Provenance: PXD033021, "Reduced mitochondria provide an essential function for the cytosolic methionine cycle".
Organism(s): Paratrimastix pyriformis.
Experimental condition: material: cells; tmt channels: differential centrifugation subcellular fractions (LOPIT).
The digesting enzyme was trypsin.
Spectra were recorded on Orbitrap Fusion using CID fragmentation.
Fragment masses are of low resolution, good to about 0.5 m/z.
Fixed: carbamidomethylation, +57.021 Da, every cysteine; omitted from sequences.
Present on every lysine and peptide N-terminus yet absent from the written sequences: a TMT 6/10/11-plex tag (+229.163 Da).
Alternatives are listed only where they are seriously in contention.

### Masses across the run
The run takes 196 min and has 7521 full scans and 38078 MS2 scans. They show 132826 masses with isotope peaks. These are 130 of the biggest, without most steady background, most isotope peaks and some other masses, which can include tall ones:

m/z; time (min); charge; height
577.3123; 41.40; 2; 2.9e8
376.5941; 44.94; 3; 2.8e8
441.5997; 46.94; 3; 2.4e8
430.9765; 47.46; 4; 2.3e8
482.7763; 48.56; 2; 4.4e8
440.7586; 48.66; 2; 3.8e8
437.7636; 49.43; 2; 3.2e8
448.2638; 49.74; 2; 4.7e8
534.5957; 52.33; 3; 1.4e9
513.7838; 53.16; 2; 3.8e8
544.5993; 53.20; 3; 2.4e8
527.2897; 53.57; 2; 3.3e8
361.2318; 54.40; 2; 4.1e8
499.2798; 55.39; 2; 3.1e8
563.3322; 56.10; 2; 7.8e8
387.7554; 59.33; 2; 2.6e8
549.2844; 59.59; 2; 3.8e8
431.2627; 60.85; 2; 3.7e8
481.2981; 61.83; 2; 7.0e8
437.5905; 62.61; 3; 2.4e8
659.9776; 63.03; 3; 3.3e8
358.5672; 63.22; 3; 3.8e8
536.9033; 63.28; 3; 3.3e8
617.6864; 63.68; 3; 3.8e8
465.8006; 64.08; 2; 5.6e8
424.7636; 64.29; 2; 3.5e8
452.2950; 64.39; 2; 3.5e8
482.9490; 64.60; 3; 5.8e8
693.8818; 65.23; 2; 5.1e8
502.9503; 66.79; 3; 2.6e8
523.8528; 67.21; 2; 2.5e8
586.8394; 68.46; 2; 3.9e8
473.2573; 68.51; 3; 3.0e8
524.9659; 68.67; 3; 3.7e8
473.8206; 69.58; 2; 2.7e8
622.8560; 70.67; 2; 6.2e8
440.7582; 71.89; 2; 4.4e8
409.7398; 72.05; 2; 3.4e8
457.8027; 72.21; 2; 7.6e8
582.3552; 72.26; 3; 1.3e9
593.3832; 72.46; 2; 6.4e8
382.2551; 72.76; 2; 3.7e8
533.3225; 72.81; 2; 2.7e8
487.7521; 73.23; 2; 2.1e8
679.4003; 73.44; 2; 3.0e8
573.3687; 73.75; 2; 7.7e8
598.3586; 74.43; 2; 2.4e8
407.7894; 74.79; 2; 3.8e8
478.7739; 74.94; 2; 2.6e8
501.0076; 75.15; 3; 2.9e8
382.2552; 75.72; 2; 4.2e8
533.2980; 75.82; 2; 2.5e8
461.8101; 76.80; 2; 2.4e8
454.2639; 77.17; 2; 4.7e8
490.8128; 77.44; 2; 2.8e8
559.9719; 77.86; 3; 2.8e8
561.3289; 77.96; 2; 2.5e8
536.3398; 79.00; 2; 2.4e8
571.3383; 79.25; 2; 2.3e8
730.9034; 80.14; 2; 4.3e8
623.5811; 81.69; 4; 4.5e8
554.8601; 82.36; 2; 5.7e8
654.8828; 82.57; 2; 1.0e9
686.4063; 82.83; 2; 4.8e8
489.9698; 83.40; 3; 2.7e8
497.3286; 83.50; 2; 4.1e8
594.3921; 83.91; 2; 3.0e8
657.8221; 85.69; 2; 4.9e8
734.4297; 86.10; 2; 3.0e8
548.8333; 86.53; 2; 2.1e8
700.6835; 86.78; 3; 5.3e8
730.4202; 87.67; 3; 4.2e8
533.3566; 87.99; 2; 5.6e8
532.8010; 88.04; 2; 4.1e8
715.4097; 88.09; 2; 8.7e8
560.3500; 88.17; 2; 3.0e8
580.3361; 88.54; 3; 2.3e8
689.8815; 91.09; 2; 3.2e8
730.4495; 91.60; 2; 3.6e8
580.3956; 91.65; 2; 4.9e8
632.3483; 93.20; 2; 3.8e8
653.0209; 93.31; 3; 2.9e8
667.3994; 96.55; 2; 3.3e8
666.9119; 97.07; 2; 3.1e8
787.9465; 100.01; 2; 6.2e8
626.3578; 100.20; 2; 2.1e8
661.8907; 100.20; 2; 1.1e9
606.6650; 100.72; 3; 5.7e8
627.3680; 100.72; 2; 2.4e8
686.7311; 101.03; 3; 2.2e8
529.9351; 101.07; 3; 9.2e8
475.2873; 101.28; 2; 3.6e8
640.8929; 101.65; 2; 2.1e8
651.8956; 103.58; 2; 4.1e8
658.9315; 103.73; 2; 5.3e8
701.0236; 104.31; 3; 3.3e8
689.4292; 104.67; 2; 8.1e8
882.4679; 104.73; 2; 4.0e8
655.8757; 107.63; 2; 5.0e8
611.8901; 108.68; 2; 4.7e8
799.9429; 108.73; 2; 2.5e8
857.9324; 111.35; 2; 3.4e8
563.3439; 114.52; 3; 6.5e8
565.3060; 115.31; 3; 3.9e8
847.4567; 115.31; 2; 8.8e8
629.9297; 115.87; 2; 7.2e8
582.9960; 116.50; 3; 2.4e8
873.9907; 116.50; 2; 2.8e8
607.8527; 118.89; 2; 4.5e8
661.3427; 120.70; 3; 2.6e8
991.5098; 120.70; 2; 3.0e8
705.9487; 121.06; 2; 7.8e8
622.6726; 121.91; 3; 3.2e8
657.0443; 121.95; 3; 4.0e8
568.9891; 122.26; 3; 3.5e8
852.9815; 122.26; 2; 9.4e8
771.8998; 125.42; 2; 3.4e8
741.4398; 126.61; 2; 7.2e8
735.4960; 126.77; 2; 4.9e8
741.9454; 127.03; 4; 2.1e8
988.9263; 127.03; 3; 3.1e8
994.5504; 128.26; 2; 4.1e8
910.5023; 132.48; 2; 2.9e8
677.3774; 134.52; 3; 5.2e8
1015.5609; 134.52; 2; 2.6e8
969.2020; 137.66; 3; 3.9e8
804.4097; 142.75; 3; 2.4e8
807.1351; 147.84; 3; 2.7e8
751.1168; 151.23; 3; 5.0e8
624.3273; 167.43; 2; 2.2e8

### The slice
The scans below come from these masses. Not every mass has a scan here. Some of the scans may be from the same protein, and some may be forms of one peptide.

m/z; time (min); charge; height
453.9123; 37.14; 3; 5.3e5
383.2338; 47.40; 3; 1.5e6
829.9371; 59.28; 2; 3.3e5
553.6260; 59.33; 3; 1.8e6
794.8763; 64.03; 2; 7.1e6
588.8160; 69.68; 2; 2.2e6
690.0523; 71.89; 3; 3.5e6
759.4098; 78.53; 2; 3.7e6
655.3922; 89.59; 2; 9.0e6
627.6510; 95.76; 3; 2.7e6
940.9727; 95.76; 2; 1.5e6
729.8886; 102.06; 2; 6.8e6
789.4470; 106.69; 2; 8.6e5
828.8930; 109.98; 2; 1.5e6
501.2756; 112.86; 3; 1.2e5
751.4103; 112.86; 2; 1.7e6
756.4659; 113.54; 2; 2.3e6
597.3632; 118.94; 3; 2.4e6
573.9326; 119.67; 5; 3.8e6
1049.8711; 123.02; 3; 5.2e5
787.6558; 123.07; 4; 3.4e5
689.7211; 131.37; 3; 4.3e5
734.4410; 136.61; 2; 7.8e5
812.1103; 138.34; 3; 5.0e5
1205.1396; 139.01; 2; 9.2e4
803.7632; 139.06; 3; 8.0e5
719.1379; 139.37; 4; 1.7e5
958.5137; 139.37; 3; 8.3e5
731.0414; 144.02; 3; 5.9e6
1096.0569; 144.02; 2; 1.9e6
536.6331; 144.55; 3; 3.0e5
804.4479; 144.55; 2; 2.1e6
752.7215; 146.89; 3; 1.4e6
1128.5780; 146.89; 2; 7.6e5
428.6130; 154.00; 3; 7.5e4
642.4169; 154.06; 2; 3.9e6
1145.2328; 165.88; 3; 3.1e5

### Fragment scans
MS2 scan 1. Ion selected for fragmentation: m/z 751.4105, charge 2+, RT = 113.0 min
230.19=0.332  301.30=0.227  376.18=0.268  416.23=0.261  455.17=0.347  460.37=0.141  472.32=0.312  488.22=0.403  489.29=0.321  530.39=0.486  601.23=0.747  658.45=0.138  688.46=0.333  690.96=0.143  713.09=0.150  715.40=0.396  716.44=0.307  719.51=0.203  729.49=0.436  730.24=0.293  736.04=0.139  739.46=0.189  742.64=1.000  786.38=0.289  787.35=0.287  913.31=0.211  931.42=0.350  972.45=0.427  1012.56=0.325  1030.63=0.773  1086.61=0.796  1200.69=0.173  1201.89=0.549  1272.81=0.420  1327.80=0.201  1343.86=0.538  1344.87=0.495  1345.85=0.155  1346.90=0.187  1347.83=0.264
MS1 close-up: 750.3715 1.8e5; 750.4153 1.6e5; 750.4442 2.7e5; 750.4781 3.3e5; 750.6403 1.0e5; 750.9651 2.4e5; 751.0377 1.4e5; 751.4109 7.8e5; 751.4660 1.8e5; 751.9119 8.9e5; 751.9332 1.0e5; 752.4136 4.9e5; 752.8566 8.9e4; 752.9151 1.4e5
Sequence: WNWAGSVPTVR (prob. 0.99)
Protein: Peptidyl-Asp metallopeptidase (PAPYR_9200, A0ABQ8U8Y9)
Matched peaks:
m/z 742.64: p-18(2+)
m/z 1086.61: y10
m/z 1030.63: b7
m/z 530.39: b2
m/z 972.45: y9
m/z 715.40: y7
m/z 931.42: b6
m/z 688.46: a3
m/z 1012.56: b7-18
m/z 472.32: y4
m/z 786.38: y8
m/z 416.23: b1
m/z 913.31: b6-18
m/z 1327.80: b10
m/z 1200.69: a9
m/z 658.45: y6

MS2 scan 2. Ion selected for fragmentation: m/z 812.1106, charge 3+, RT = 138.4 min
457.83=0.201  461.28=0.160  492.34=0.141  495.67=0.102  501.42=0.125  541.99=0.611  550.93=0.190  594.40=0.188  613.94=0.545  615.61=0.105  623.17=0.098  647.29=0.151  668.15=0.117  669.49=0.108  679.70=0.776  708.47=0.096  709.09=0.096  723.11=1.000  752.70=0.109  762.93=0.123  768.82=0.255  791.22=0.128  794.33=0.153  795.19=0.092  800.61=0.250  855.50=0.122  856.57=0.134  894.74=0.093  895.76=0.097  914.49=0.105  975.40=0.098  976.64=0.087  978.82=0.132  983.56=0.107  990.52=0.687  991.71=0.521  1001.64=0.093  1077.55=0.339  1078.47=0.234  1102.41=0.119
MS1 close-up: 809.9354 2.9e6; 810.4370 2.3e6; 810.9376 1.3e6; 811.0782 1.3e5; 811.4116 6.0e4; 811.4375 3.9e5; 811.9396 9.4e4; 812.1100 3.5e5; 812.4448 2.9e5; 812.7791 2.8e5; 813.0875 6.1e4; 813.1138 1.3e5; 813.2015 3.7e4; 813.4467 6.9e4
Sequence: VQSALDASVSGLSPVFSVQTGR (prob. 0.90)
Protein: Peptidyl-Asp metallopeptidase (PAPYR_9200, A0ABQ8U8Y9)
Matched peaks:
m/z 723.11: b13(2+)
m/z 679.70: b12(2+)
m/z 990.52: y9
m/z 613.94: b11-18(2+)
m/z 991.71: y9 M+1
m/z 1077.55: y10
m/z 1078.47: y10 M+1
m/z 461.28: y4
m/z 794.33: y7
m/z 647.29: y6
m/z 1102.41: b20(2+)
m/z 668.15: y13(2+)
m/z 983.56: b8-18
m/z 914.49: b7
m/z 623.17: b11(2+)
m/z 708.47: y14-18(2+)
m/z 1001.64: b8
m/z 894.74: b16(2+)
m/z 795.19: y7 M+1

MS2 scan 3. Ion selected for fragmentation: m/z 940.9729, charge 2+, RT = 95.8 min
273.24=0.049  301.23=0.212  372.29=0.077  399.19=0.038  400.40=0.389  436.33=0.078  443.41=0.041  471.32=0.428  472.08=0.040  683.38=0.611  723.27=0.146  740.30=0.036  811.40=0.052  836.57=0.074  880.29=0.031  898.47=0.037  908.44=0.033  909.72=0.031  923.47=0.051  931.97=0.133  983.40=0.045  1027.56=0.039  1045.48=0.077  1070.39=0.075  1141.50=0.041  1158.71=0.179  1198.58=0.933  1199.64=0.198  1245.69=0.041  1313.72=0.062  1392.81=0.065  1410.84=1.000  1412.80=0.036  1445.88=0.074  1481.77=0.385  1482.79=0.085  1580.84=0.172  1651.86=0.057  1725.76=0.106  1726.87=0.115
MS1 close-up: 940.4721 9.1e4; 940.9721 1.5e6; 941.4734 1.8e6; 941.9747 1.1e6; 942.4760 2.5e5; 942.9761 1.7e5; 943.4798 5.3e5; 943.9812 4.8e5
Sequence: AVAPDGASFISAECTR (prob. 0.99)
Protein: U3 small nucleolar RNA-associated protein 5 (PAPYR_4432, A0ABQ8UPP3)
Matched peaks:
m/z 1410.84: y13
m/z 1198.58: y11
m/z 683.38: b5
m/z 471.32: b3
m/z 400.40: b2
m/z 1481.77: y14
m/z 301.23: b1
m/z 1199.64: y11 M+1
m/z 1158.71: b10
m/z 1580.84: y15
m/z 723.27: y6
m/z 931.97: p-18(2+)
m/z 1482.79: y14 M+1
m/z 436.33: y3
m/z 1045.48: b9
m/z 372.29: a2
m/z 1070.39: y9
m/z 1445.88: b13
m/z 836.57: y7
m/z 1392.81: y13-18
m/z 1313.72: y12
m/z 811.40: b7
m/z 273.24: a1
m/z 983.40: y8
m/z 1141.50: y10
m/z 443.41: a3
m/z 1245.69: b11
m/z 1027.56: b9-18
m/z 898.47: b8
m/z 740.30: b6

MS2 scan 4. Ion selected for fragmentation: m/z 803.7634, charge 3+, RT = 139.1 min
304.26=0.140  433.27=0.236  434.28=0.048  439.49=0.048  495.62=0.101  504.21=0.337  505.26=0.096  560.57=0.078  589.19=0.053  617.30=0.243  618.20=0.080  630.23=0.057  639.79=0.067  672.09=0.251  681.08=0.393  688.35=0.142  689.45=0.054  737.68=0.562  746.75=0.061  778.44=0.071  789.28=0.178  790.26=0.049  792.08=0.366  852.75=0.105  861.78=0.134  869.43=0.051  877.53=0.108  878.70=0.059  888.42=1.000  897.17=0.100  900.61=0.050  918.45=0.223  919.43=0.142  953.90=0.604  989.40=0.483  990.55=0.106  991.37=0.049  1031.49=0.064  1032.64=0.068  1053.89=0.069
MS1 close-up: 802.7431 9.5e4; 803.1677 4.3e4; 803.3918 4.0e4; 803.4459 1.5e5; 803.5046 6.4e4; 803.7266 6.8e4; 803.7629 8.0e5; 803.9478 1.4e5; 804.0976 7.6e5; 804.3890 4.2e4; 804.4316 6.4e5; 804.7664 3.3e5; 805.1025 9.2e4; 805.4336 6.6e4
Sequence: ANYTVVLEGTTLETALAEER (prob. 0.99)
Protein: Phospholipid-transporting ATPase (PAPYR_2665, A0ABQ8URX3)
Matched peaks:
m/z 953.90: b16(2+)
m/z 737.68: b12-18(2+)
m/z 989.40: b17(2+)
m/z 681.08: b11-18(2+)
m/z 504.21: y4
m/z 617.30: y5
m/z 433.27: y3
m/z 918.45: y8
m/z 789.28: y7
m/z 688.35: y6
m/z 919.43: y8 M+1
m/z 304.26: y2
m/z 861.78: b14(2+)
m/z 877.53: b6
m/z 852.75: b14-18(2+)
m/z 897.17: b15(2+)
m/z 505.26: y4 M+1
m/z 618.20: y5 M+1
m/z 778.44: b5
m/z 1031.49: y9
m/z 878.70: b6 M+1
m/z 689.45: y6 M+1
m/z 790.26: y7 M+1
m/z 434.28: y3 M+1

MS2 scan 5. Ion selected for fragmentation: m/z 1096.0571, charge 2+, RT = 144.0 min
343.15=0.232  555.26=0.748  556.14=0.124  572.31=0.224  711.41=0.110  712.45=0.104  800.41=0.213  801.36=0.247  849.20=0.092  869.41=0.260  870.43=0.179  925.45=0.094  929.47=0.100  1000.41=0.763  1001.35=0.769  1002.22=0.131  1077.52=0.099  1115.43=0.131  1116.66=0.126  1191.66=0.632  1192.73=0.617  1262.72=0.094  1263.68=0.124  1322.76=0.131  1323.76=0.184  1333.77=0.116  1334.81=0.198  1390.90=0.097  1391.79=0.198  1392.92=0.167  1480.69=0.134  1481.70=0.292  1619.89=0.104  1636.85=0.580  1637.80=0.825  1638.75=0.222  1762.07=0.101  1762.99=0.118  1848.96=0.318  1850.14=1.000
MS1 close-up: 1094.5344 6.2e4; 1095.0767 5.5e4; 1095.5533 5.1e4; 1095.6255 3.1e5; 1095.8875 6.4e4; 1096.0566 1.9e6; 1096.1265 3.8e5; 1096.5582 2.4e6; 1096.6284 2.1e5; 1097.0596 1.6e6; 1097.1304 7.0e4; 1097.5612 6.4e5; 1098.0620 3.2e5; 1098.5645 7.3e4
Sequence: LPDGVFAFDMPAEAAPASR (prob. 0.99)
Protein: U3 small nucleolar RNA-associated protein 5 (PAPYR_4432, A0ABQ8UPP3)
Matched peaks:
m/z 1000.41: y10
m/z 555.26: b3
m/z 1191.66: b9
m/z 1636.85: y16
m/z 1848.96: y18
m/z 869.41: y9
m/z 343.15: b1
m/z 572.31: y6
m/z 1391.79: a11
m/z 870.43: y9 M+1
m/z 1480.69: y14
m/z 1322.76: b10
m/z 1115.43: y11
m/z 556.14: b3 M+1
m/z 1762.99: b15 M+1
m/z 1333.77: y13
m/z 711.41: b5
m/z 1619.89: b13
m/z 1762.07: b15
m/z 929.47: b7
m/z 1262.72: y12

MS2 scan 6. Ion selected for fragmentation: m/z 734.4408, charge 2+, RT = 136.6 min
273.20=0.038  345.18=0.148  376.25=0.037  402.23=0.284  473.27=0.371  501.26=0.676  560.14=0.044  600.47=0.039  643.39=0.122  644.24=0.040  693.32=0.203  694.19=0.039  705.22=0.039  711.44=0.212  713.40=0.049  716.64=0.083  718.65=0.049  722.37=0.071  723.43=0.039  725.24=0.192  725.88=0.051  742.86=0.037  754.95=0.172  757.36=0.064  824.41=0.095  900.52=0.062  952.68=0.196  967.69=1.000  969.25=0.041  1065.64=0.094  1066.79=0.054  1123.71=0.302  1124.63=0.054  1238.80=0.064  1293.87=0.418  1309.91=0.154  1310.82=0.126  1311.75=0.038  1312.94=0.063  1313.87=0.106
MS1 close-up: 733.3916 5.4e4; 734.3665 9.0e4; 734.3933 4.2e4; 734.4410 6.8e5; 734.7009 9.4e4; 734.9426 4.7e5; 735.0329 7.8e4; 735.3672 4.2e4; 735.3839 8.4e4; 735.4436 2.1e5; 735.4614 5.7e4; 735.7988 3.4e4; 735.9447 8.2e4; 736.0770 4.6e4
Sequence: DGVPLLQIIDR (prob. 0.99)
Protein: Peptidyl-Asp metallopeptidase (PAPYR_9200, A0ABQ8U8Y9)
Matched peaks:
m/z 967.69: y8
m/z 501.26: b3
m/z 1293.87: b10
m/z 473.27: a3
m/z 1123.71: y10
m/z 402.23: b2
m/z 711.44: b5
m/z 693.32: b5-18
m/z 952.68: b7
m/z 725.24: p-18(2+)
m/z 345.18: b1
m/z 824.41: b6
m/z 1065.64: b8
m/z 757.36: y6
m/z 1124.63: y10 M+1
m/z 694.19: b5-18 M+1
m/z 273.20: y2-17

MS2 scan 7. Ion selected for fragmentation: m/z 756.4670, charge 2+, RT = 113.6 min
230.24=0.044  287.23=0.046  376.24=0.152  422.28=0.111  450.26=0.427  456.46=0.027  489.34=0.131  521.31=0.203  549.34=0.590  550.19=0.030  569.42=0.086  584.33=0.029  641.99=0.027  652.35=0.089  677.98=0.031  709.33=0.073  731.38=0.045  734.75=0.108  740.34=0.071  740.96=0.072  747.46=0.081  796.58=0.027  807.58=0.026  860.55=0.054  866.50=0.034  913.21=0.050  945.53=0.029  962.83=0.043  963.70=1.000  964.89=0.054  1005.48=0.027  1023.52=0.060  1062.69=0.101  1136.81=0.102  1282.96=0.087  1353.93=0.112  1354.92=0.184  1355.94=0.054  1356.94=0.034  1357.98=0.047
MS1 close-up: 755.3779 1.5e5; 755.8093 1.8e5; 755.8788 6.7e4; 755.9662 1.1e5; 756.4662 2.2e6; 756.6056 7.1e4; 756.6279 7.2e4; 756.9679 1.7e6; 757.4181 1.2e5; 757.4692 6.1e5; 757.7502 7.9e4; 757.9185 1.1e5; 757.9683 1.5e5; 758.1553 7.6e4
Sequence: GYVPITYLK (prob. 0.99)
Protein: SH3 domain protein (PAPYR_4207, A0ABQ8UST8)
Matched peaks:
m/z 963.70: y6
m/z 549.34: b3
m/z 450.26: b2
m/z 521.31: a3
m/z 376.24: y1
m/z 489.34: y2
m/z 422.28: a2
m/z 1136.81: b8
m/z 1062.69: y7
m/z 652.35: y3
m/z 747.46: p-18(2+)
m/z 1023.52: b7
m/z 860.55: b6
m/z 964.89: y6 M+1
m/z 287.23: b1
m/z 731.38: a5
m/z 866.50: y5
m/z 550.19: b3 M+1
m/z 945.53: y6-18
m/z 1005.48: b7-18

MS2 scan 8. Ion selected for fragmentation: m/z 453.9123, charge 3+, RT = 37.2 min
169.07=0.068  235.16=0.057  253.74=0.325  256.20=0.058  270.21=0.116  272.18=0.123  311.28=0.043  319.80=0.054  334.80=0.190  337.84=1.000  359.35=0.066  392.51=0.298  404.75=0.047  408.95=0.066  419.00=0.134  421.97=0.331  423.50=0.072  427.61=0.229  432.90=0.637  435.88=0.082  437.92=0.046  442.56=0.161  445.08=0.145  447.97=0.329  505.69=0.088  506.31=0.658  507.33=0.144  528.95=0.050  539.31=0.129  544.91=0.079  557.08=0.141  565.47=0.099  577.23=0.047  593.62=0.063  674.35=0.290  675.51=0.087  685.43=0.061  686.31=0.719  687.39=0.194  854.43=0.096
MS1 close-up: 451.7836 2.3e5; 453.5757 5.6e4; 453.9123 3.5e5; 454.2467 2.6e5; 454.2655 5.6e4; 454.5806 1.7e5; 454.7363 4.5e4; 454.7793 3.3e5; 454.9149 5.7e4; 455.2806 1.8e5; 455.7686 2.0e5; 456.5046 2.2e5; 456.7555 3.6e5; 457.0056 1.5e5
Sequence: EPTEPAPHPR (prob. 0.99)
Protein: Separase (PAPYR_1249, A0ABQ8UWF0)
Matched peaks:
m/z 337.84: y6(2+)
m/z 686.31: b4
m/z 506.31: y4
m/z 447.97: p-18(3+)
m/z 253.74: y4(2+)
m/z 392.51: b5(2+)
m/z 674.35: y6
m/z 427.61: b6(2+)
m/z 687.39: b4 M+1
m/z 507.33: y4 M+1
m/z 419.00: b6-18(2+)
m/z 539.31: b3-18
m/z 272.18: y2
m/z 854.43: b6
m/z 675.51: y6 M+1
m/z 544.91: b8(2+)
m/z 359.35: b1
m/z 577.23: y5

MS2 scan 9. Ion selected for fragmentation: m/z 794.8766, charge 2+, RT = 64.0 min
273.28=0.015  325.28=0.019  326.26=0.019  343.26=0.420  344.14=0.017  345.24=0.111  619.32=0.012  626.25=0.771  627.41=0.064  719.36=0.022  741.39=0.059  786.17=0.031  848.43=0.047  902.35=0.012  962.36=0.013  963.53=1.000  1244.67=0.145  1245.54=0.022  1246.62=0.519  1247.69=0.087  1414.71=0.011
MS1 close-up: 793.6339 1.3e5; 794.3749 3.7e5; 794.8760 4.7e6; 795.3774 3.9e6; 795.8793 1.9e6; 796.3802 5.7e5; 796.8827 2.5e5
Sequence: DPNYEDPADPAR (prob. 0.99)
Protein: Hyaluronan/mRNA-binding protein domain-containing protein (PAPYR_193, A0ABQ8V010)
Matched peaks:
m/z 963.53: b6
m/z 626.25: y6
m/z 1246.62: b9
m/z 343.26: y3
m/z 1244.67: y11
m/z 345.24: b1
m/z 1247.69: b9 M+1
m/z 627.41: y6 M+1
m/z 741.39: y7
m/z 848.43: b5
m/z 786.17: p-18(2+)
m/z 719.36: b4
m/z 1245.54: y11 M+1
m/z 325.28: y3-18
m/z 1414.71: b11

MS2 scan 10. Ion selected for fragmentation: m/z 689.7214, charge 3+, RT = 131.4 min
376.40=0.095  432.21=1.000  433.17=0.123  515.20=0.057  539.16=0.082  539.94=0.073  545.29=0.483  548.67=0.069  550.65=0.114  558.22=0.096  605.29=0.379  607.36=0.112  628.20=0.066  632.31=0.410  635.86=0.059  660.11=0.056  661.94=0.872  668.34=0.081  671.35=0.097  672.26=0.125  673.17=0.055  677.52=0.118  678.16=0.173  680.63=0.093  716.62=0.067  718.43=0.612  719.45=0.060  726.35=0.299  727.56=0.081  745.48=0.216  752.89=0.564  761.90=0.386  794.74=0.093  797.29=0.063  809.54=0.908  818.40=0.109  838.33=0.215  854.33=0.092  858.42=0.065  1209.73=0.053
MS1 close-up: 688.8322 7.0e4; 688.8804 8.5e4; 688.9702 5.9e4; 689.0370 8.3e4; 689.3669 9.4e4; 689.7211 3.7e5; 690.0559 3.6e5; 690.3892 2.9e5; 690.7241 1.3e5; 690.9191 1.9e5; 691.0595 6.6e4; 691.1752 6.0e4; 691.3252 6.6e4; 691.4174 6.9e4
Sequence: LSQPAPGSELLLSIPCR (prob. 0.50); LSQPAPGSELLLSLPCR (prob. 0.50)
These differ only by I and L, which have the same mass.
Protein: a variant or close relative of Peptidyl-Asp metallopeptidase (PAPYR_9200, A0ABQ8U8Y9)
Matched peaks under the best match:
m/z 432.21: y3
m/z 809.54: b14-18(2+)
m/z 661.94: b11(2+)
m/z 718.43: b12(2+)
m/z 752.89: b13-18(2+)
m/z 545.29: y4
m/z 632.31: y5
m/z 761.90: b13(2+)
m/z 605.29: b10(2+)
m/z 726.35: b5
m/z 745.48: y6
m/z 433.17: y3 M+1
m/z 550.65: y9(2+)
m/z 818.40: b14(2+)
m/z 671.35: y12(2+)
m/z 558.22: b3
m/z 548.67: b9(2+)
m/z 858.42: y7
m/z 1209.73: b10

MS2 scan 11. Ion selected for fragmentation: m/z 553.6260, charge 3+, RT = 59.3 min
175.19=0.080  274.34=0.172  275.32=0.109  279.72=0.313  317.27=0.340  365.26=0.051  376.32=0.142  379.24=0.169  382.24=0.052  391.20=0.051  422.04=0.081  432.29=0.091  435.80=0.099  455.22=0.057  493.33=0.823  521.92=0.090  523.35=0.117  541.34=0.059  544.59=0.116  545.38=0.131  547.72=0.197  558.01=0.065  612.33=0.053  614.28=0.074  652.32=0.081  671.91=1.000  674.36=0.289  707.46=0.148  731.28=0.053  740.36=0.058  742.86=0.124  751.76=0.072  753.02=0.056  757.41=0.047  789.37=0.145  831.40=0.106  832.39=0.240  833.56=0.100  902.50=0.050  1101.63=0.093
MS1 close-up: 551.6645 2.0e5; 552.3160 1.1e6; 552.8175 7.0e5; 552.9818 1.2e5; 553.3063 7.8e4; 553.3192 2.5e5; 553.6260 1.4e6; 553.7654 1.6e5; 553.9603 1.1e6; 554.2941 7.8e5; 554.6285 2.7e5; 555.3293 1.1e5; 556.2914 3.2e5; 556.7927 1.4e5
Sequence: RGDAQLDEIDAAR (prob. 0.99)
Protein: Cap-specific mRNA (nucleoside-2'-O-)-methyltransferase 1 (PAPYR_288, A0ABQ8UWT4)
Matched peaks:
m/z 671.91: b10(2+)
m/z 493.33: b7(2+)
m/z 317.27: y3
m/z 279.72: b3(2+)
m/z 674.36: y6
m/z 547.72: p-18(3+)
m/z 379.24: b5(2+)
m/z 707.46: b11(2+)
m/z 789.37: y7
m/z 545.38: y5
m/z 742.86: b12(2+)
m/z 435.80: b6(2+)
m/z 1101.63: y10
m/z 432.29: y4
m/z 175.19: y1
m/z 614.28: b9(2+)
m/z 558.01: b8(2+)
m/z 541.34: b3-17
m/z 740.36: b5-17
m/z 612.33: b4-17
m/z 902.50: y8
m/z 757.41: b5

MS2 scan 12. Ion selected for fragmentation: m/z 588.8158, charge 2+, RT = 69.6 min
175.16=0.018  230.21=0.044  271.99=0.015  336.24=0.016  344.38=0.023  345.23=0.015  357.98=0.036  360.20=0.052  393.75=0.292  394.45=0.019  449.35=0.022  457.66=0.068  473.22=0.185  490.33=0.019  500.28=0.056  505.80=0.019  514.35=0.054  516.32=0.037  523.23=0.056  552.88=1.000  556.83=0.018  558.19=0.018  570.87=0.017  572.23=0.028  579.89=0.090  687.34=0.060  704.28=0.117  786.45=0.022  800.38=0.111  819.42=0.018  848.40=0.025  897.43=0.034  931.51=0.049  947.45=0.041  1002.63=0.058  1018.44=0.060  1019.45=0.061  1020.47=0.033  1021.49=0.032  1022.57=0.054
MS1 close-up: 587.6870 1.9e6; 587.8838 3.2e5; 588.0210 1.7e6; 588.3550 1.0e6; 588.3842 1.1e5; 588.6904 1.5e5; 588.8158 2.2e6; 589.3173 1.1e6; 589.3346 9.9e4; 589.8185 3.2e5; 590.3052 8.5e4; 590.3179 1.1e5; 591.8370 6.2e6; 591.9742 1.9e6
Sequence: GADDVIMAR (prob. 0.99)
Protein: Phospholipid-transporting ATPase (PAPYR_2665, A0ABQ8URX3)
Matched peaks:
m/z 473.22: b3
m/z 704.28: y6
m/z 800.38: b6
m/z 579.89: p-18(2+)
m/z 1002.63: b8
m/z 360.20: y3-17
m/z 931.51: b7
m/z 572.23: y5-17
m/z 175.16: y1

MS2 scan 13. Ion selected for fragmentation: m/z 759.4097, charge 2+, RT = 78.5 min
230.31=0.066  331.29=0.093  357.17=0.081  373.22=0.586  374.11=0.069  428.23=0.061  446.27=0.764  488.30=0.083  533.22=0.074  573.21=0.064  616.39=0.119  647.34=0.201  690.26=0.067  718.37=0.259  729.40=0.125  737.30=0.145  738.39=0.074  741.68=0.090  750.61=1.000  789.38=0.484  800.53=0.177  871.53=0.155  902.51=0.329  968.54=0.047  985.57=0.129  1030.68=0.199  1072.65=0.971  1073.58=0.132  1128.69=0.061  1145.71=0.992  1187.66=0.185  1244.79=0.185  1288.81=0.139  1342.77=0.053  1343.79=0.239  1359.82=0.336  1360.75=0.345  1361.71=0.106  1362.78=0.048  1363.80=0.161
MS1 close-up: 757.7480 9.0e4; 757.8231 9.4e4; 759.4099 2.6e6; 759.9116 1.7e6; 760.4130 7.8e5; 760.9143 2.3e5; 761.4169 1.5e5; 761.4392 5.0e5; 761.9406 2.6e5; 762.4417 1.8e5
Sequence: TDSNAALQDVVR (prob. 0.99)
Protein: Peptidyl-Asp metallopeptidase (PAPYR_9200, A0ABQ8U8Y9)
Matched peaks:
m/z 750.61: p-18(2+)
m/z 1145.71: b9
m/z 1072.65: y10
m/z 446.27: b2
m/z 373.22: y3
m/z 789.38: b6
m/z 902.51: b7
m/z 718.37: b5
m/z 1343.79: b11
m/z 647.34: b4
m/z 1030.68: b8
m/z 1244.79: b10
m/z 1187.66: y11
m/z 800.53: y7
m/z 871.53: y8
m/z 1073.58: y10 M+1
m/z 985.57: y9
m/z 729.40: y6
m/z 616.39: y5
m/z 331.29: b1
m/z 488.30: y4
m/z 533.22: b3
m/z 374.11: y3 M+1
m/z 690.26: a5
m/z 428.23: b2-18
m/z 1128.69: b9-17
m/z 968.54: y9-17

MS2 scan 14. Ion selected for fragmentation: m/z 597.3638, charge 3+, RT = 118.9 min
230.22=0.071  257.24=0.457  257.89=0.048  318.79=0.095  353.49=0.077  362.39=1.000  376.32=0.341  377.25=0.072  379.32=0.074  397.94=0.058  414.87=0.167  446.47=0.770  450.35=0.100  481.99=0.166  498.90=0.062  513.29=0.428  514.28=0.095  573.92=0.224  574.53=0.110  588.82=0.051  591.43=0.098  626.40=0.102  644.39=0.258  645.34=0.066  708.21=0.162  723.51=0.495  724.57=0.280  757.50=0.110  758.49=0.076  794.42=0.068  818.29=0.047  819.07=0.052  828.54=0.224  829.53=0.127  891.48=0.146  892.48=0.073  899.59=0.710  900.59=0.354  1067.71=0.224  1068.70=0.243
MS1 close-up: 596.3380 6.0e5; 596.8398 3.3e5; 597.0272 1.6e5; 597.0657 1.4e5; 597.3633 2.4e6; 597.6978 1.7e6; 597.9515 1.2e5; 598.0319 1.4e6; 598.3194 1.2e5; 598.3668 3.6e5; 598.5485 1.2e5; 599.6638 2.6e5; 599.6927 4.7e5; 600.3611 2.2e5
Sequence: LWDLAAPAPLHK (prob. 0.99)
Protein: U3 small nucleolar RNA-associated protein 5 (PAPYR_4432, A0ABQ8UPP3)
Matched peaks:
m/z 362.39: y4(2+)
m/z 446.47: y6(2+)
m/z 899.59: b6
m/z 723.51: y4
m/z 257.24: y2(2+)
m/z 513.29: y2
m/z 900.59: b6 M+1
m/z 376.32: y1
m/z 644.39: b3
m/z 828.54: b5
m/z 573.92: y9(2+) or b9-18(2+)
m/z 1067.71: b8
m/z 414.87: b5(2+)
m/z 481.99: y7(2+)
m/z 708.21: b11(2+)
m/z 891.48: y6
m/z 829.53: b5 M+1
m/z 757.50: b4
m/z 626.40: y3 or b3-18
m/z 450.35: b6(2+)
m/z 591.43: p-18(3+)
m/z 514.28: y2 M+1
m/z 379.32: b4(2+)
m/z 892.48: y6 M+1
m/z 377.25: y1 M+1
m/z 794.42: y5
m/z 645.34: b3 M+1
m/z 498.90: b7(2+)
m/z 397.94: y5(2+)

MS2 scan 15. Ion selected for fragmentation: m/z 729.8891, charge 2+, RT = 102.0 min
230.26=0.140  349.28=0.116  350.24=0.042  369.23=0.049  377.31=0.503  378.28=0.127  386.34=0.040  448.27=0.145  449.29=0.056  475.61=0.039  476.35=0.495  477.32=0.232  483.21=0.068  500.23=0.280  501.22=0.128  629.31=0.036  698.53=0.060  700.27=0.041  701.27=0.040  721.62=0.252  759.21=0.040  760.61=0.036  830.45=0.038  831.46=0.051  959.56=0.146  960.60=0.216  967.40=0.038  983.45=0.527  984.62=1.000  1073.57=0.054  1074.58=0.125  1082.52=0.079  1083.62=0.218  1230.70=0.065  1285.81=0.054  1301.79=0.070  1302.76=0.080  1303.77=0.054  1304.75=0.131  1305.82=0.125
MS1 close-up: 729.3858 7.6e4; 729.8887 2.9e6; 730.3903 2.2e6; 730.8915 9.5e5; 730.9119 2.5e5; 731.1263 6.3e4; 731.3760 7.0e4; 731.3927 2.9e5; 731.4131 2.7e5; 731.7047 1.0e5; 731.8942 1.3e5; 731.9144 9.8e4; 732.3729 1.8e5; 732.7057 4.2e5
Sequence: FVPWAENPNR (prob. 0.99)
Protein: Poly [ADP-ribose] polymerase (PAPYR_5894, A0ABQ8UHS5)
Matched peaks:
m/z 983.45: y8
m/z 377.31: b1
m/z 476.35: b2
m/z 500.23: y4
m/z 959.56: b6
m/z 448.27: a2
m/z 378.28: b1 M+1
m/z 349.28: a1
m/z 1082.52: y9
m/z 1073.57: b7
m/z 369.23: y3-17
m/z 700.27: y6
m/z 386.34: y3
m/z 830.45: b5
m/z 629.31: y5

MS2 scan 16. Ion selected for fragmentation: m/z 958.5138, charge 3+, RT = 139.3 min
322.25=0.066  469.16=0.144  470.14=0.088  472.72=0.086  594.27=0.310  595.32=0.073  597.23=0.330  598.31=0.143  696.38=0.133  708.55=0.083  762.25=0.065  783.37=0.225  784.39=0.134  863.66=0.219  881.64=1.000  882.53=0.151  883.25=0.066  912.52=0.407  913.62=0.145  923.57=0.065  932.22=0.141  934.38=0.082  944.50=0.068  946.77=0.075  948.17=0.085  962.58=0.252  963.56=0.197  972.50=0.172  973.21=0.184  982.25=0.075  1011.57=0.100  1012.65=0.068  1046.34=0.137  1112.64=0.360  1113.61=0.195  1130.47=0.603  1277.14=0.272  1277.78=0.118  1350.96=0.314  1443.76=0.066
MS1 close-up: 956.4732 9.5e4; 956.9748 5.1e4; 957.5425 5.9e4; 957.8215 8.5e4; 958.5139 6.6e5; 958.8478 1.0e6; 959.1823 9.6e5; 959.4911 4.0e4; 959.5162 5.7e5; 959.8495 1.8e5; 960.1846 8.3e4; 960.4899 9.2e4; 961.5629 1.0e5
Sequence: PAPVPATVPTTTADNVTVESVQFFR (prob. 0.98)
Protein: Lipoprotein (PAPYR_8646, A0ABQ8UA65)
Matched peaks:
m/z 881.64: b16(2+)
m/z 1130.47: b21-18(2+)
m/z 912.52: y7
m/z 1112.64: y9
m/z 597.23: y4
m/z 594.27: b4
m/z 1277.14: b23(2+)
m/z 962.58: b8
m/z 783.37: y6
m/z 863.66: b7
m/z 963.56: b8 M+1
m/z 1113.61: y9 M+1
m/z 972.50: b18-18(2+)
m/z 913.62: y7 M+1
m/z 469.16: y3
m/z 598.31: y4 M+1
m/z 932.22: b17(2+)
m/z 1046.34: b19(2+)
m/z 784.39: y6 M+1
m/z 696.38: y5
m/z 1011.57: y8
m/z 708.55: b13-18(2+)
m/z 595.32: b4 M+1
m/z 1012.65: y8 M+1
m/z 944.50: b8-18
m/z 322.25: y2
m/z 762.25: b6

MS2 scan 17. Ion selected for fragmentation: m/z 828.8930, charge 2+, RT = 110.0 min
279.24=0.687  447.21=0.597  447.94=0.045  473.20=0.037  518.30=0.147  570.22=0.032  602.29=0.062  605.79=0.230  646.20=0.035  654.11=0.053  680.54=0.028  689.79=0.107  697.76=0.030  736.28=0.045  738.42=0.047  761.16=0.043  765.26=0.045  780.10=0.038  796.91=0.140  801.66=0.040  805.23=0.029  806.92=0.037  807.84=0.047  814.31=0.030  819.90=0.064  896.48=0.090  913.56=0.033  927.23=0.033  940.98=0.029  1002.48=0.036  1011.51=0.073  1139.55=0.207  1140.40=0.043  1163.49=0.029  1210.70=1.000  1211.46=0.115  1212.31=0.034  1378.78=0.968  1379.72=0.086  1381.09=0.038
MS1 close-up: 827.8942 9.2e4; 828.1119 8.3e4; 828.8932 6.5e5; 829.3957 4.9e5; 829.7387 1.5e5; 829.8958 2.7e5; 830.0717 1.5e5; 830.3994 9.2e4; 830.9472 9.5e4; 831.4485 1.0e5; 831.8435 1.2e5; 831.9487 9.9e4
Sequence: TAAEYMDQAPAPY (prob. 0.99)
Protein: Poly [ADP-ribose] polymerase (PAPYR_5894, A0ABQ8UHS5)
Matched peaks:
m/z 1210.70: b9
m/z 1378.78: b11
m/z 279.24: y2
m/z 447.21: y4
m/z 1139.55: b8
m/z 518.30: y5
m/z 896.48: b6
m/z 1379.72: b11 M+1
m/z 1011.51: b7
m/z 819.90: p-18(2+)
m/z 602.29: b4
m/z 765.26: b5
m/z 1140.40: b8 M+1
m/z 473.20: b3
m/z 646.20: y6

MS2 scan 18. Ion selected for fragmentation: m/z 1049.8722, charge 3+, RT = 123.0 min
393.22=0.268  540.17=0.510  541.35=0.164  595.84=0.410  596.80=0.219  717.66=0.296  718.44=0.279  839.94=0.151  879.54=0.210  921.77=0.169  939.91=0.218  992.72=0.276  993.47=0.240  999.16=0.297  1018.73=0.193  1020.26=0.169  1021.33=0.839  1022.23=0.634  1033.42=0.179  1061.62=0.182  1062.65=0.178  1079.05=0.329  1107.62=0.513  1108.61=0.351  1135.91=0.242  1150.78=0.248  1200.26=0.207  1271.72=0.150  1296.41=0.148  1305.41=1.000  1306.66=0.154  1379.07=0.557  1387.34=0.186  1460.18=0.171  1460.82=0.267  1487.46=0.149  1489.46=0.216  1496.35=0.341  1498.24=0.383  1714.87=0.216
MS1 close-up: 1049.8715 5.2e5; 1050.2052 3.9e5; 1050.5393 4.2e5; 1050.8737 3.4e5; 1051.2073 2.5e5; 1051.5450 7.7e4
Sequence: YFPIEIDYGAAEDEDEAQEKK (prob. 0.99)
Protein: Poly [ADP-ribose] polymerase (PAPYR_5894, A0ABQ8UHS5)
Matched peaks:
m/z 1021.33: y14(2+)
m/z 1107.62: b7
m/z 540.17: b2
m/z 595.84: y6(2+)
m/z 1108.61: b7 M+1
m/z 992.72: b6
m/z 393.22: b1
m/z 939.91: y13(2+)
m/z 879.54: b5
m/z 1061.62: y5
m/z 921.77: b14(2+)
m/z 541.35: b2 M+1
m/z 839.94: y10(2+)

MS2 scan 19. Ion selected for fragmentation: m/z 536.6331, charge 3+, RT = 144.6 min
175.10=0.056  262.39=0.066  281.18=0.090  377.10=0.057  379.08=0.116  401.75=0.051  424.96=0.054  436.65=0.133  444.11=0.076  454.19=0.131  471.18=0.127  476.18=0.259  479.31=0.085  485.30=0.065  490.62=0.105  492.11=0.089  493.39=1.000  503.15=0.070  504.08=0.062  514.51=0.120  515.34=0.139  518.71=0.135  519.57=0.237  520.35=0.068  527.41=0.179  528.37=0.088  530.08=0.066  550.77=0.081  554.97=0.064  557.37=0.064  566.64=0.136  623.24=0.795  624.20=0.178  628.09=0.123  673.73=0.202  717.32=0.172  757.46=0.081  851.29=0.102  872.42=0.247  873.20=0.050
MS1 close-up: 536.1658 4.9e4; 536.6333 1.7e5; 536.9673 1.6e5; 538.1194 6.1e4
Sequence: TLAIEDIFDVSR (prob. 0.99)
Protein: Poly [ADP-ribose] polymerase (PAPYR_5894, A0ABQ8UHS5)
Matched peaks:
m/z 493.39: b7(2+)
m/z 623.24: y5
m/z 476.18: y4
m/z 872.42: b6
m/z 673.73: b10(2+)
m/z 624.20: y5 M+1
m/z 717.32: b11(2+)
m/z 515.34: b3
m/z 566.64: b8(2+)
m/z 436.65: b6(2+)
m/z 490.62: y8(2+)
m/z 851.29: y7
m/z 757.46: b5
m/z 444.11: b2
m/z 175.10: y1

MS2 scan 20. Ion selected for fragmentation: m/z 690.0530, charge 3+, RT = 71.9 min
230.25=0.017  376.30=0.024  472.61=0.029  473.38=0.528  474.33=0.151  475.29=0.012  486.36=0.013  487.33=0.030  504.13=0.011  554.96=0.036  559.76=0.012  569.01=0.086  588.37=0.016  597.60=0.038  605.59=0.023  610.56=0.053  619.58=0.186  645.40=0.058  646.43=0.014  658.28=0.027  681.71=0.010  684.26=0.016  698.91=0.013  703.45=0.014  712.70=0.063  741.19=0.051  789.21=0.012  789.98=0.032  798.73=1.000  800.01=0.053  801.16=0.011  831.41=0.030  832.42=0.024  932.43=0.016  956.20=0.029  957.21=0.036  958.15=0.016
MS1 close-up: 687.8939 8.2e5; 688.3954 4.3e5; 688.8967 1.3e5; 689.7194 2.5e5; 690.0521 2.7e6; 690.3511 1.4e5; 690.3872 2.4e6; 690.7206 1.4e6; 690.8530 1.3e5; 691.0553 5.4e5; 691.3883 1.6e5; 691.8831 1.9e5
Sequence: KGGAGGSYTWGDPK (prob. 0.99)
Protein: Hyaluronan/mRNA-binding protein domain-containing protein (PAPYR_193, A0ABQ8V010)
Matched peaks:
m/z 798.73: b12(2+)
m/z 473.38: y2
m/z 619.58: b9(2+)
m/z 474.33: y2 M+1
m/z 569.01: b8(2+)
m/z 645.40: y4
m/z 610.56: b9-18(2+)
m/z 831.41: y5
m/z 487.33: b7(2+)
m/z 376.30: y1
m/z 646.43: y4 M+1

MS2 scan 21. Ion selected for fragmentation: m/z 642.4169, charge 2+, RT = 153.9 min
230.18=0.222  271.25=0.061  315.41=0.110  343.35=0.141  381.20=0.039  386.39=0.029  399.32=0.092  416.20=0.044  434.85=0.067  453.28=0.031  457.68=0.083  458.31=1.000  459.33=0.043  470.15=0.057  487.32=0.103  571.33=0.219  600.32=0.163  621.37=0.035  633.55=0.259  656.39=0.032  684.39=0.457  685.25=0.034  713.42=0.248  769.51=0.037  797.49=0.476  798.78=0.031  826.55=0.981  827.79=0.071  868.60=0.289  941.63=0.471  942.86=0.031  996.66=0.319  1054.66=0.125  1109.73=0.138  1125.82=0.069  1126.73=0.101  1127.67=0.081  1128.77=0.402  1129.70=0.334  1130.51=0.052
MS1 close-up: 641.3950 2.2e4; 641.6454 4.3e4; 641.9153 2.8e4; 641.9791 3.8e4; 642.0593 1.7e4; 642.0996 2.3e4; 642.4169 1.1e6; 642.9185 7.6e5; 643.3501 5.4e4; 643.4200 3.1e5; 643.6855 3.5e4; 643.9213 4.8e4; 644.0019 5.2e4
Sequence: LDILLAQLR (prob. 0.99)
Protein: U3 small nucleolar RNA-associated protein 5 (PAPYR_4432, A0ABQ8UPP3)
Matched peaks:
m/z 458.31: b2
m/z 826.55: y7
m/z 797.49: b5
m/z 941.63: y8
m/z 684.39: b4
m/z 996.66: b7
m/z 868.60: b6
m/z 633.55: p-18(2+)
m/z 713.42: y6
m/z 571.33: b3
m/z 600.32: y5
m/z 343.35: b1
m/z 1109.73: b8
m/z 315.41: a1
m/z 487.32: y4
m/z 399.32: y3-17
m/z 271.25: y2-17
m/z 416.20: y3
m/z 459.33: b2 M+1
m/z 769.51: a5
m/z 685.25: b4 M+1
m/z 656.39: a4

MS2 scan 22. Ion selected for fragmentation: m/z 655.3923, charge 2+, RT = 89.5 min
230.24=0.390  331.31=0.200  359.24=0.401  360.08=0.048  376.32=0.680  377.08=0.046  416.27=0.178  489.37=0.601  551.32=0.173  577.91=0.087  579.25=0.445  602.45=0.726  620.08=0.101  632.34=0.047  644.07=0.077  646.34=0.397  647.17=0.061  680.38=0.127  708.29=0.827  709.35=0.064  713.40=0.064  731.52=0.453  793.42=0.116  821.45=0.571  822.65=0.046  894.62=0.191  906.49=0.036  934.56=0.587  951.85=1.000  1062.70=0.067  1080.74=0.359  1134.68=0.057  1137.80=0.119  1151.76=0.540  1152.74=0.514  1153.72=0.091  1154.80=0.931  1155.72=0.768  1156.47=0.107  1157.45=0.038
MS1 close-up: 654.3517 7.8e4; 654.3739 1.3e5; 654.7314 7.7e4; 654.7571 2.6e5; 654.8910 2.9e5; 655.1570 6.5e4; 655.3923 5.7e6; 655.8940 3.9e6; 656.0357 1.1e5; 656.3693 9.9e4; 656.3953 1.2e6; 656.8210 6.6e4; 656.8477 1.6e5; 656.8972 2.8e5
Sequence: EGYEILK (prob. 0.99)
Protein: Poly [ADP-ribose] polymerase (PAPYR_5894, A0ABQ8UHS5)
Matched peaks:
m/z 708.29: b4
m/z 602.45: y3
m/z 376.32: y1
m/z 489.37: y2
m/z 934.56: b6
m/z 821.45: b5
m/z 731.52: y4
m/z 579.25: b3
m/z 359.24: b1
m/z 646.34: p-18(2+)
m/z 331.31: a1
m/z 894.62: y5
m/z 416.27: b2
m/z 551.32: a3
m/z 680.38: a4
m/z 793.42: a5
m/z 709.35: b4 M+1
m/z 713.40: y4-18
m/z 360.08: b1 M+1
m/z 822.65: b5 M+1
m/z 906.49: a6

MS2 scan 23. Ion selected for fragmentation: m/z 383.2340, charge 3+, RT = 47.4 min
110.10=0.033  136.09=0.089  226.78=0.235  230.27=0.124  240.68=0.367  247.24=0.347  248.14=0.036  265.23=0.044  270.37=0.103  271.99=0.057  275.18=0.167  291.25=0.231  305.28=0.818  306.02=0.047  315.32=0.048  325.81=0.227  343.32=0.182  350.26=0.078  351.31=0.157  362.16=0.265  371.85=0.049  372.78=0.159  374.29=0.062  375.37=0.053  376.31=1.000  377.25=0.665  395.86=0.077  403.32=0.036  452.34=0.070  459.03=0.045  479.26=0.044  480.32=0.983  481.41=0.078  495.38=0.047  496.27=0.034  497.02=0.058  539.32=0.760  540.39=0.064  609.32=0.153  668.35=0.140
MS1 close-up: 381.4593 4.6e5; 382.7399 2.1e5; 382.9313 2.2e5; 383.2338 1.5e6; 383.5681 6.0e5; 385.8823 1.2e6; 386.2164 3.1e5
Sequence: unidentified

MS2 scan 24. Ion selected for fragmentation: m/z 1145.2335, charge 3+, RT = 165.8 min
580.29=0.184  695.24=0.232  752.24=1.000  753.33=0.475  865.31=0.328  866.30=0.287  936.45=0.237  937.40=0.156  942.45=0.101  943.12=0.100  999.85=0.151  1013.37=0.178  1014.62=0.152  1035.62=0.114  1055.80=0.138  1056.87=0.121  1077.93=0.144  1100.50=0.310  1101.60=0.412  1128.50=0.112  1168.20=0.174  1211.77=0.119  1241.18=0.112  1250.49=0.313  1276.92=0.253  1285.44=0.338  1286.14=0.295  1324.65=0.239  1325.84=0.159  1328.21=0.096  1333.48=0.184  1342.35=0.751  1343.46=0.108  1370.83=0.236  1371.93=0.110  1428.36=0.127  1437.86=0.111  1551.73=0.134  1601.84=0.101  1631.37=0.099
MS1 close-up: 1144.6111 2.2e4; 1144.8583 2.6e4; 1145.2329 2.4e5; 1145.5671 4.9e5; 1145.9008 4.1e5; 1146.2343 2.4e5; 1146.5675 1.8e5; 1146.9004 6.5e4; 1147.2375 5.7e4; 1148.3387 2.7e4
Sequence: SANYCSTSPTSNTGILLLCEVALGDLYER (prob. 0.90)
Protein: Poly [ADP-ribose] polymerase (PAPYR_5894, A0ABQ8UHS5)
Matched peaks:
m/z 752.24: y6
m/z 753.33: y6 M+1
m/z 1285.44: b22(2+)
m/z 865.31: y7
m/z 1100.50: b8
m/z 1324.65: y11
m/z 936.45: y8
m/z 695.24: y5
m/z 580.29: y4
m/z 1013.37: b7
m/z 1325.84: y11 M+1
m/z 937.40: y8 M+1
m/z 1055.80: b18(2+)
m/z 1035.62: y9
m/z 1437.86: y12
m/z 942.45: b16(2+)

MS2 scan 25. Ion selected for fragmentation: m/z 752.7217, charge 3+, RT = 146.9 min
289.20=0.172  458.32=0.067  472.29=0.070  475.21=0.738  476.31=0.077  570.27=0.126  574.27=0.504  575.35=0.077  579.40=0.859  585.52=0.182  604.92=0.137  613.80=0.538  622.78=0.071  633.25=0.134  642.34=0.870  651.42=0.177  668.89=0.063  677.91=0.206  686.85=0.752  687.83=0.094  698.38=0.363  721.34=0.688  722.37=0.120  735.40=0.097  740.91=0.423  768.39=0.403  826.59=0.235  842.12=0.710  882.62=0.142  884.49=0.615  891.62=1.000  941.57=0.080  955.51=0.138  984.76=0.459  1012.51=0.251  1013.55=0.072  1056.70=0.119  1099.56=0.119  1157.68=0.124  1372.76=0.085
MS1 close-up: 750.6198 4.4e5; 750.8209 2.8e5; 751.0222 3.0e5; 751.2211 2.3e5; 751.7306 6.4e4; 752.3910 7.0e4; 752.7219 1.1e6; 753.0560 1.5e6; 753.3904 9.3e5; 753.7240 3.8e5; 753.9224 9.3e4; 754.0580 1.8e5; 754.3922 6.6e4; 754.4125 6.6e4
Sequence: IELIQDDTSGAYFVWNR (prob. 0.99)
Protein: Poly [ADP-ribose] polymerase (PAPYR_5894, A0ABQ8UHS5)
Matched peaks:
m/z 891.62: b14(2+)
m/z 642.34: b10-18(2+)
m/z 579.40: b8(2+)
m/z 686.85: b11(2+)
m/z 475.21: y3
m/z 842.12: b13(2+)
m/z 721.34: y5
m/z 884.49: y6
m/z 613.80: b9-18(2+)
m/z 574.27: y4
m/z 984.76: b15(2+)
m/z 768.39: b12(2+)
m/z 698.38: b4
m/z 1012.51: y8
m/z 826.59: b5
m/z 677.91: b11-18(2+)
m/z 585.52: b3
m/z 651.42: b10(2+)
m/z 289.20: y2
m/z 882.62: b14-18(2+)
m/z 955.51: y7
m/z 570.27: b8-18(2+)
m/z 1157.68: b8
m/z 722.37: y5 M+1
m/z 1056.70: b7
m/z 1099.56: y9
m/z 1372.76: b11
m/z 941.57: b6
m/z 476.31: y3 M+1
m/z 575.35: y4 M+1
m/z 1013.55: y8 M+1
m/z 622.78: b9(2+)
m/z 472.29: b2
m/z 458.32: y3-17

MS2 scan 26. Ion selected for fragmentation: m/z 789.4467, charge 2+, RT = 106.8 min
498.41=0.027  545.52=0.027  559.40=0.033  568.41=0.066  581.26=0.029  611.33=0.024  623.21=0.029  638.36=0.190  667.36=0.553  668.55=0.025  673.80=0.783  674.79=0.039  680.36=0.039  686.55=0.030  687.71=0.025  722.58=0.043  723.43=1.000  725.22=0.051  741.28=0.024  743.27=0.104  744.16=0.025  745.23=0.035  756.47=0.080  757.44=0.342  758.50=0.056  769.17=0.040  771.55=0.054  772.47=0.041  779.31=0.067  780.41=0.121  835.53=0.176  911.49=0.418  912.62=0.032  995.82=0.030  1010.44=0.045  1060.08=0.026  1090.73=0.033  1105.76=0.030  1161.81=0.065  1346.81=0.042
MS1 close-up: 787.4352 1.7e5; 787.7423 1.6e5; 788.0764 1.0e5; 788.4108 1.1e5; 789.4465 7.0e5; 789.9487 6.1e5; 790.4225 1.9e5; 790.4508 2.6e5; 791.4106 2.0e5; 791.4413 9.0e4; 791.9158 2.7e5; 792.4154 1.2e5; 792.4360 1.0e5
Sequence: AGPLVPAPSAAGGAVN (prob. 0.90)
Protein: U3 small nucleolar RNA-associated protein 5 (PAPYR_4432, A0ABQ8UPP3)
Matched peaks:
m/z 667.36: b5
m/z 911.49: y11
m/z 835.53: b7
m/z 780.41: p-18(2+)
m/z 743.27: y9
m/z 568.41: b4
m/z 1161.81: b11
m/z 1010.44: y12
m/z 1346.81: b14
m/z 559.40: y7
m/z 1090.73: b10
m/z 912.62: y11 M+1
m/z 1105.76: y13-18
m/z 744.16: y9 M+1
m/z 668.55: b5 M+1

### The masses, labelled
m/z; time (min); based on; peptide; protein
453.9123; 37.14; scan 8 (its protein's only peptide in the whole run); EPTEPAPHPR; Separase (A0ABQ8UWF0) (rests on one peptide)
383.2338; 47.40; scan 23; unassigned; -
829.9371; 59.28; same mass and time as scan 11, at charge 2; RGDAQLDEIDAAR; Cap-specific mRNA (nucleoside-2'-O-)-methyltransferase 1 (A0ABQ8UWT4)
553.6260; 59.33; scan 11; RGDAQLDEIDAAR; Cap-specific mRNA (nucleoside-2'-O-)-methyltransferase 1 (A0ABQ8UWT4)
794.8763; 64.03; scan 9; DPNYEDPADPAR; Hyaluronan/mRNA-binding protein domain-containing protein (A0ABQ8V010)
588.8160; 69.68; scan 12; GADDVIMAR; Phospholipid-transporting ATPase (A0ABQ8URX3)
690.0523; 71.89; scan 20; KGGAGGSYTWGDPK; Hyaluronan/mRNA-binding protein domain-containing protein (A0ABQ8V010)
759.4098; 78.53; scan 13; TDSNAALQDVVR; Peptidyl-Asp metallopeptidase (A0ABQ8U8Y9)
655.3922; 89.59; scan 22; EGYEILK; Poly [ADP-ribose] polymerase (A0ABQ8UHS5)
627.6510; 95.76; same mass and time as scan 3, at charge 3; AVAPDGASFISAECTR; U3 small nucleolar RNA-associated protein 5 (A0ABQ8UPP3)
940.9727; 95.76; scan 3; AVAPDGASFISAECTR; U3 small nucleolar RNA-associated protein 5 (A0ABQ8UPP3)
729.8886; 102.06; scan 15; FVPWAENPNR; Poly [ADP-ribose] polymerase (A0ABQ8UHS5)
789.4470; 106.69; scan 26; AGPLVPAPSAAGGAVN; U3 small nucleolar RNA-associated protein 5 (A0ABQ8UPP3)
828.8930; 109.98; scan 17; TAAEYMDQAPAPY; Poly [ADP-ribose] polymerase (A0ABQ8UHS5)
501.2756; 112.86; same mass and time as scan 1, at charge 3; WNWAGSVPTVR; Peptidyl-Asp metallopeptidase (A0ABQ8U8Y9)
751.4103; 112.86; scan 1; WNWAGSVPTVR; Peptidyl-Asp metallopeptidase (A0ABQ8U8Y9)
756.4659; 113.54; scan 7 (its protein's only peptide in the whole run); GYVPITYLK; SH3 domain protein (A0ABQ8UST8) (rests on one peptide)
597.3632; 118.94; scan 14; LWDLAAPAPLHK; U3 small nucleolar RNA-associated protein 5 (A0ABQ8UPP3)
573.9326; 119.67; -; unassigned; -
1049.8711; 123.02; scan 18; YFPIEIDYGAAEDEDEAQEKK; Poly [ADP-ribose] polymerase (A0ABQ8UHS5)
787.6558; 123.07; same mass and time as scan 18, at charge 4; YFPIEIDYGAAEDEDEAQEKK; Poly [ADP-ribose] polymerase (A0ABQ8UHS5)
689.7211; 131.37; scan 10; LSQPAPGSELLLSIPCR (I or L uncertain); a variant or close relative of Peptidyl-Asp metallopeptidase (A0ABQ8U8Y9)
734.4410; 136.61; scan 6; DGVPLLQIIDR; Peptidyl-Asp metallopeptidase (A0ABQ8U8Y9)
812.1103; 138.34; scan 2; VQSALDASVSGLSPVFSVQTGR; Peptidyl-Asp metallopeptidase (A0ABQ8U8Y9)
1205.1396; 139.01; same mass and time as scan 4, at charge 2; ANYTVVLEGTTLETALAEER; Phospholipid-transporting ATPase (A0ABQ8URX3)
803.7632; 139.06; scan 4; ANYTVVLEGTTLETALAEER; Phospholipid-transporting ATPase (A0ABQ8URX3)
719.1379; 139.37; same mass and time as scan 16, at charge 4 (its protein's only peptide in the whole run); PAPVPATVPTTTADNVTVESVQFFR; Lipoprotein (A0ABQ8UA65) (rests on one peptide)
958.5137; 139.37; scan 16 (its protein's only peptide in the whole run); PAPVPATVPTTTADNVTVESVQFFR; Lipoprotein (A0ABQ8UA65) (rests on one peptide)
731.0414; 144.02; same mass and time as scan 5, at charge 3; LPDGVFAFDMPAEAAPASR; U3 small nucleolar RNA-associated protein 5 (A0ABQ8UPP3)
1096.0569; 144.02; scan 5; LPDGVFAFDMPAEAAPASR; U3 small nucleolar RNA-associated protein 5 (A0ABQ8UPP3)
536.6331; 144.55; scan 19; TLAIEDIFDVSR; Poly [ADP-ribose] polymerase (A0ABQ8UHS5)
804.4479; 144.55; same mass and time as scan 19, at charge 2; TLAIEDIFDVSR; Poly [ADP-ribose] polymerase (A0ABQ8UHS5)
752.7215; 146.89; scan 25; IELIQDDTSGAYFVWNR; Poly [ADP-ribose] polymerase (A0ABQ8UHS5)
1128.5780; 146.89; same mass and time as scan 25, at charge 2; IELIQDDTSGAYFVWNR; Poly [ADP-ribose] polymerase (A0ABQ8UHS5)
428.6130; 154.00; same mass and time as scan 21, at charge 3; LDILLAQLR; U3 small nucleolar RNA-associated protein 5 (A0ABQ8UPP3)
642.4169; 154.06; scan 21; LDILLAQLR; U3 small nucleolar RNA-associated protein 5 (A0ABQ8UPP3)
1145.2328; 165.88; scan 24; SANYCSTSPTSNTGILLLCEVALGDLYER; Poly [ADP-ribose] polymerase (A0ABQ8UHS5)

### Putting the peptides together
- Scans 1, 2, 6, 10 and 13: 5 peptides of Peptidyl-Asp metallopeptidase (PAPYR_9200, A0ABQ8U8Y9) or of its close relatives.
- Scans 3, 5, 14, 21 and 26: 5 peptides of U3 small nucleolar RNA-associated protein 5 (PAPYR_4432, A0ABQ8UPP3). These scans cover residues 191-202, 215-230, 323-341, 446-461 and 575-583 of its 883 residues.
- Scans 4 and 12: 2 peptides of Phospholipid-transporting ATPase (PAPYR_2665, A0ABQ8URX3). These scans cover residues 612-620 and 793-812 of its 1181 residues.
- Scans 9 and 20: 2 peptides of Hyaluronan/mRNA-binding protein domain-containing protein (PAPYR_193, A0ABQ8V010). These scans cover residues 25-38 and 54-65 of its 83 residues.
- Scans 15, 17, 18, 19, 22, 24 and 25: 7 peptides of Poly [ADP-ribose] polymerase (PAPYR_5894, A0ABQ8UHS5). These scans cover residues 35-51, 100-120, 178-184, 359-370, 377-386 and 433-474 of its 546 residues.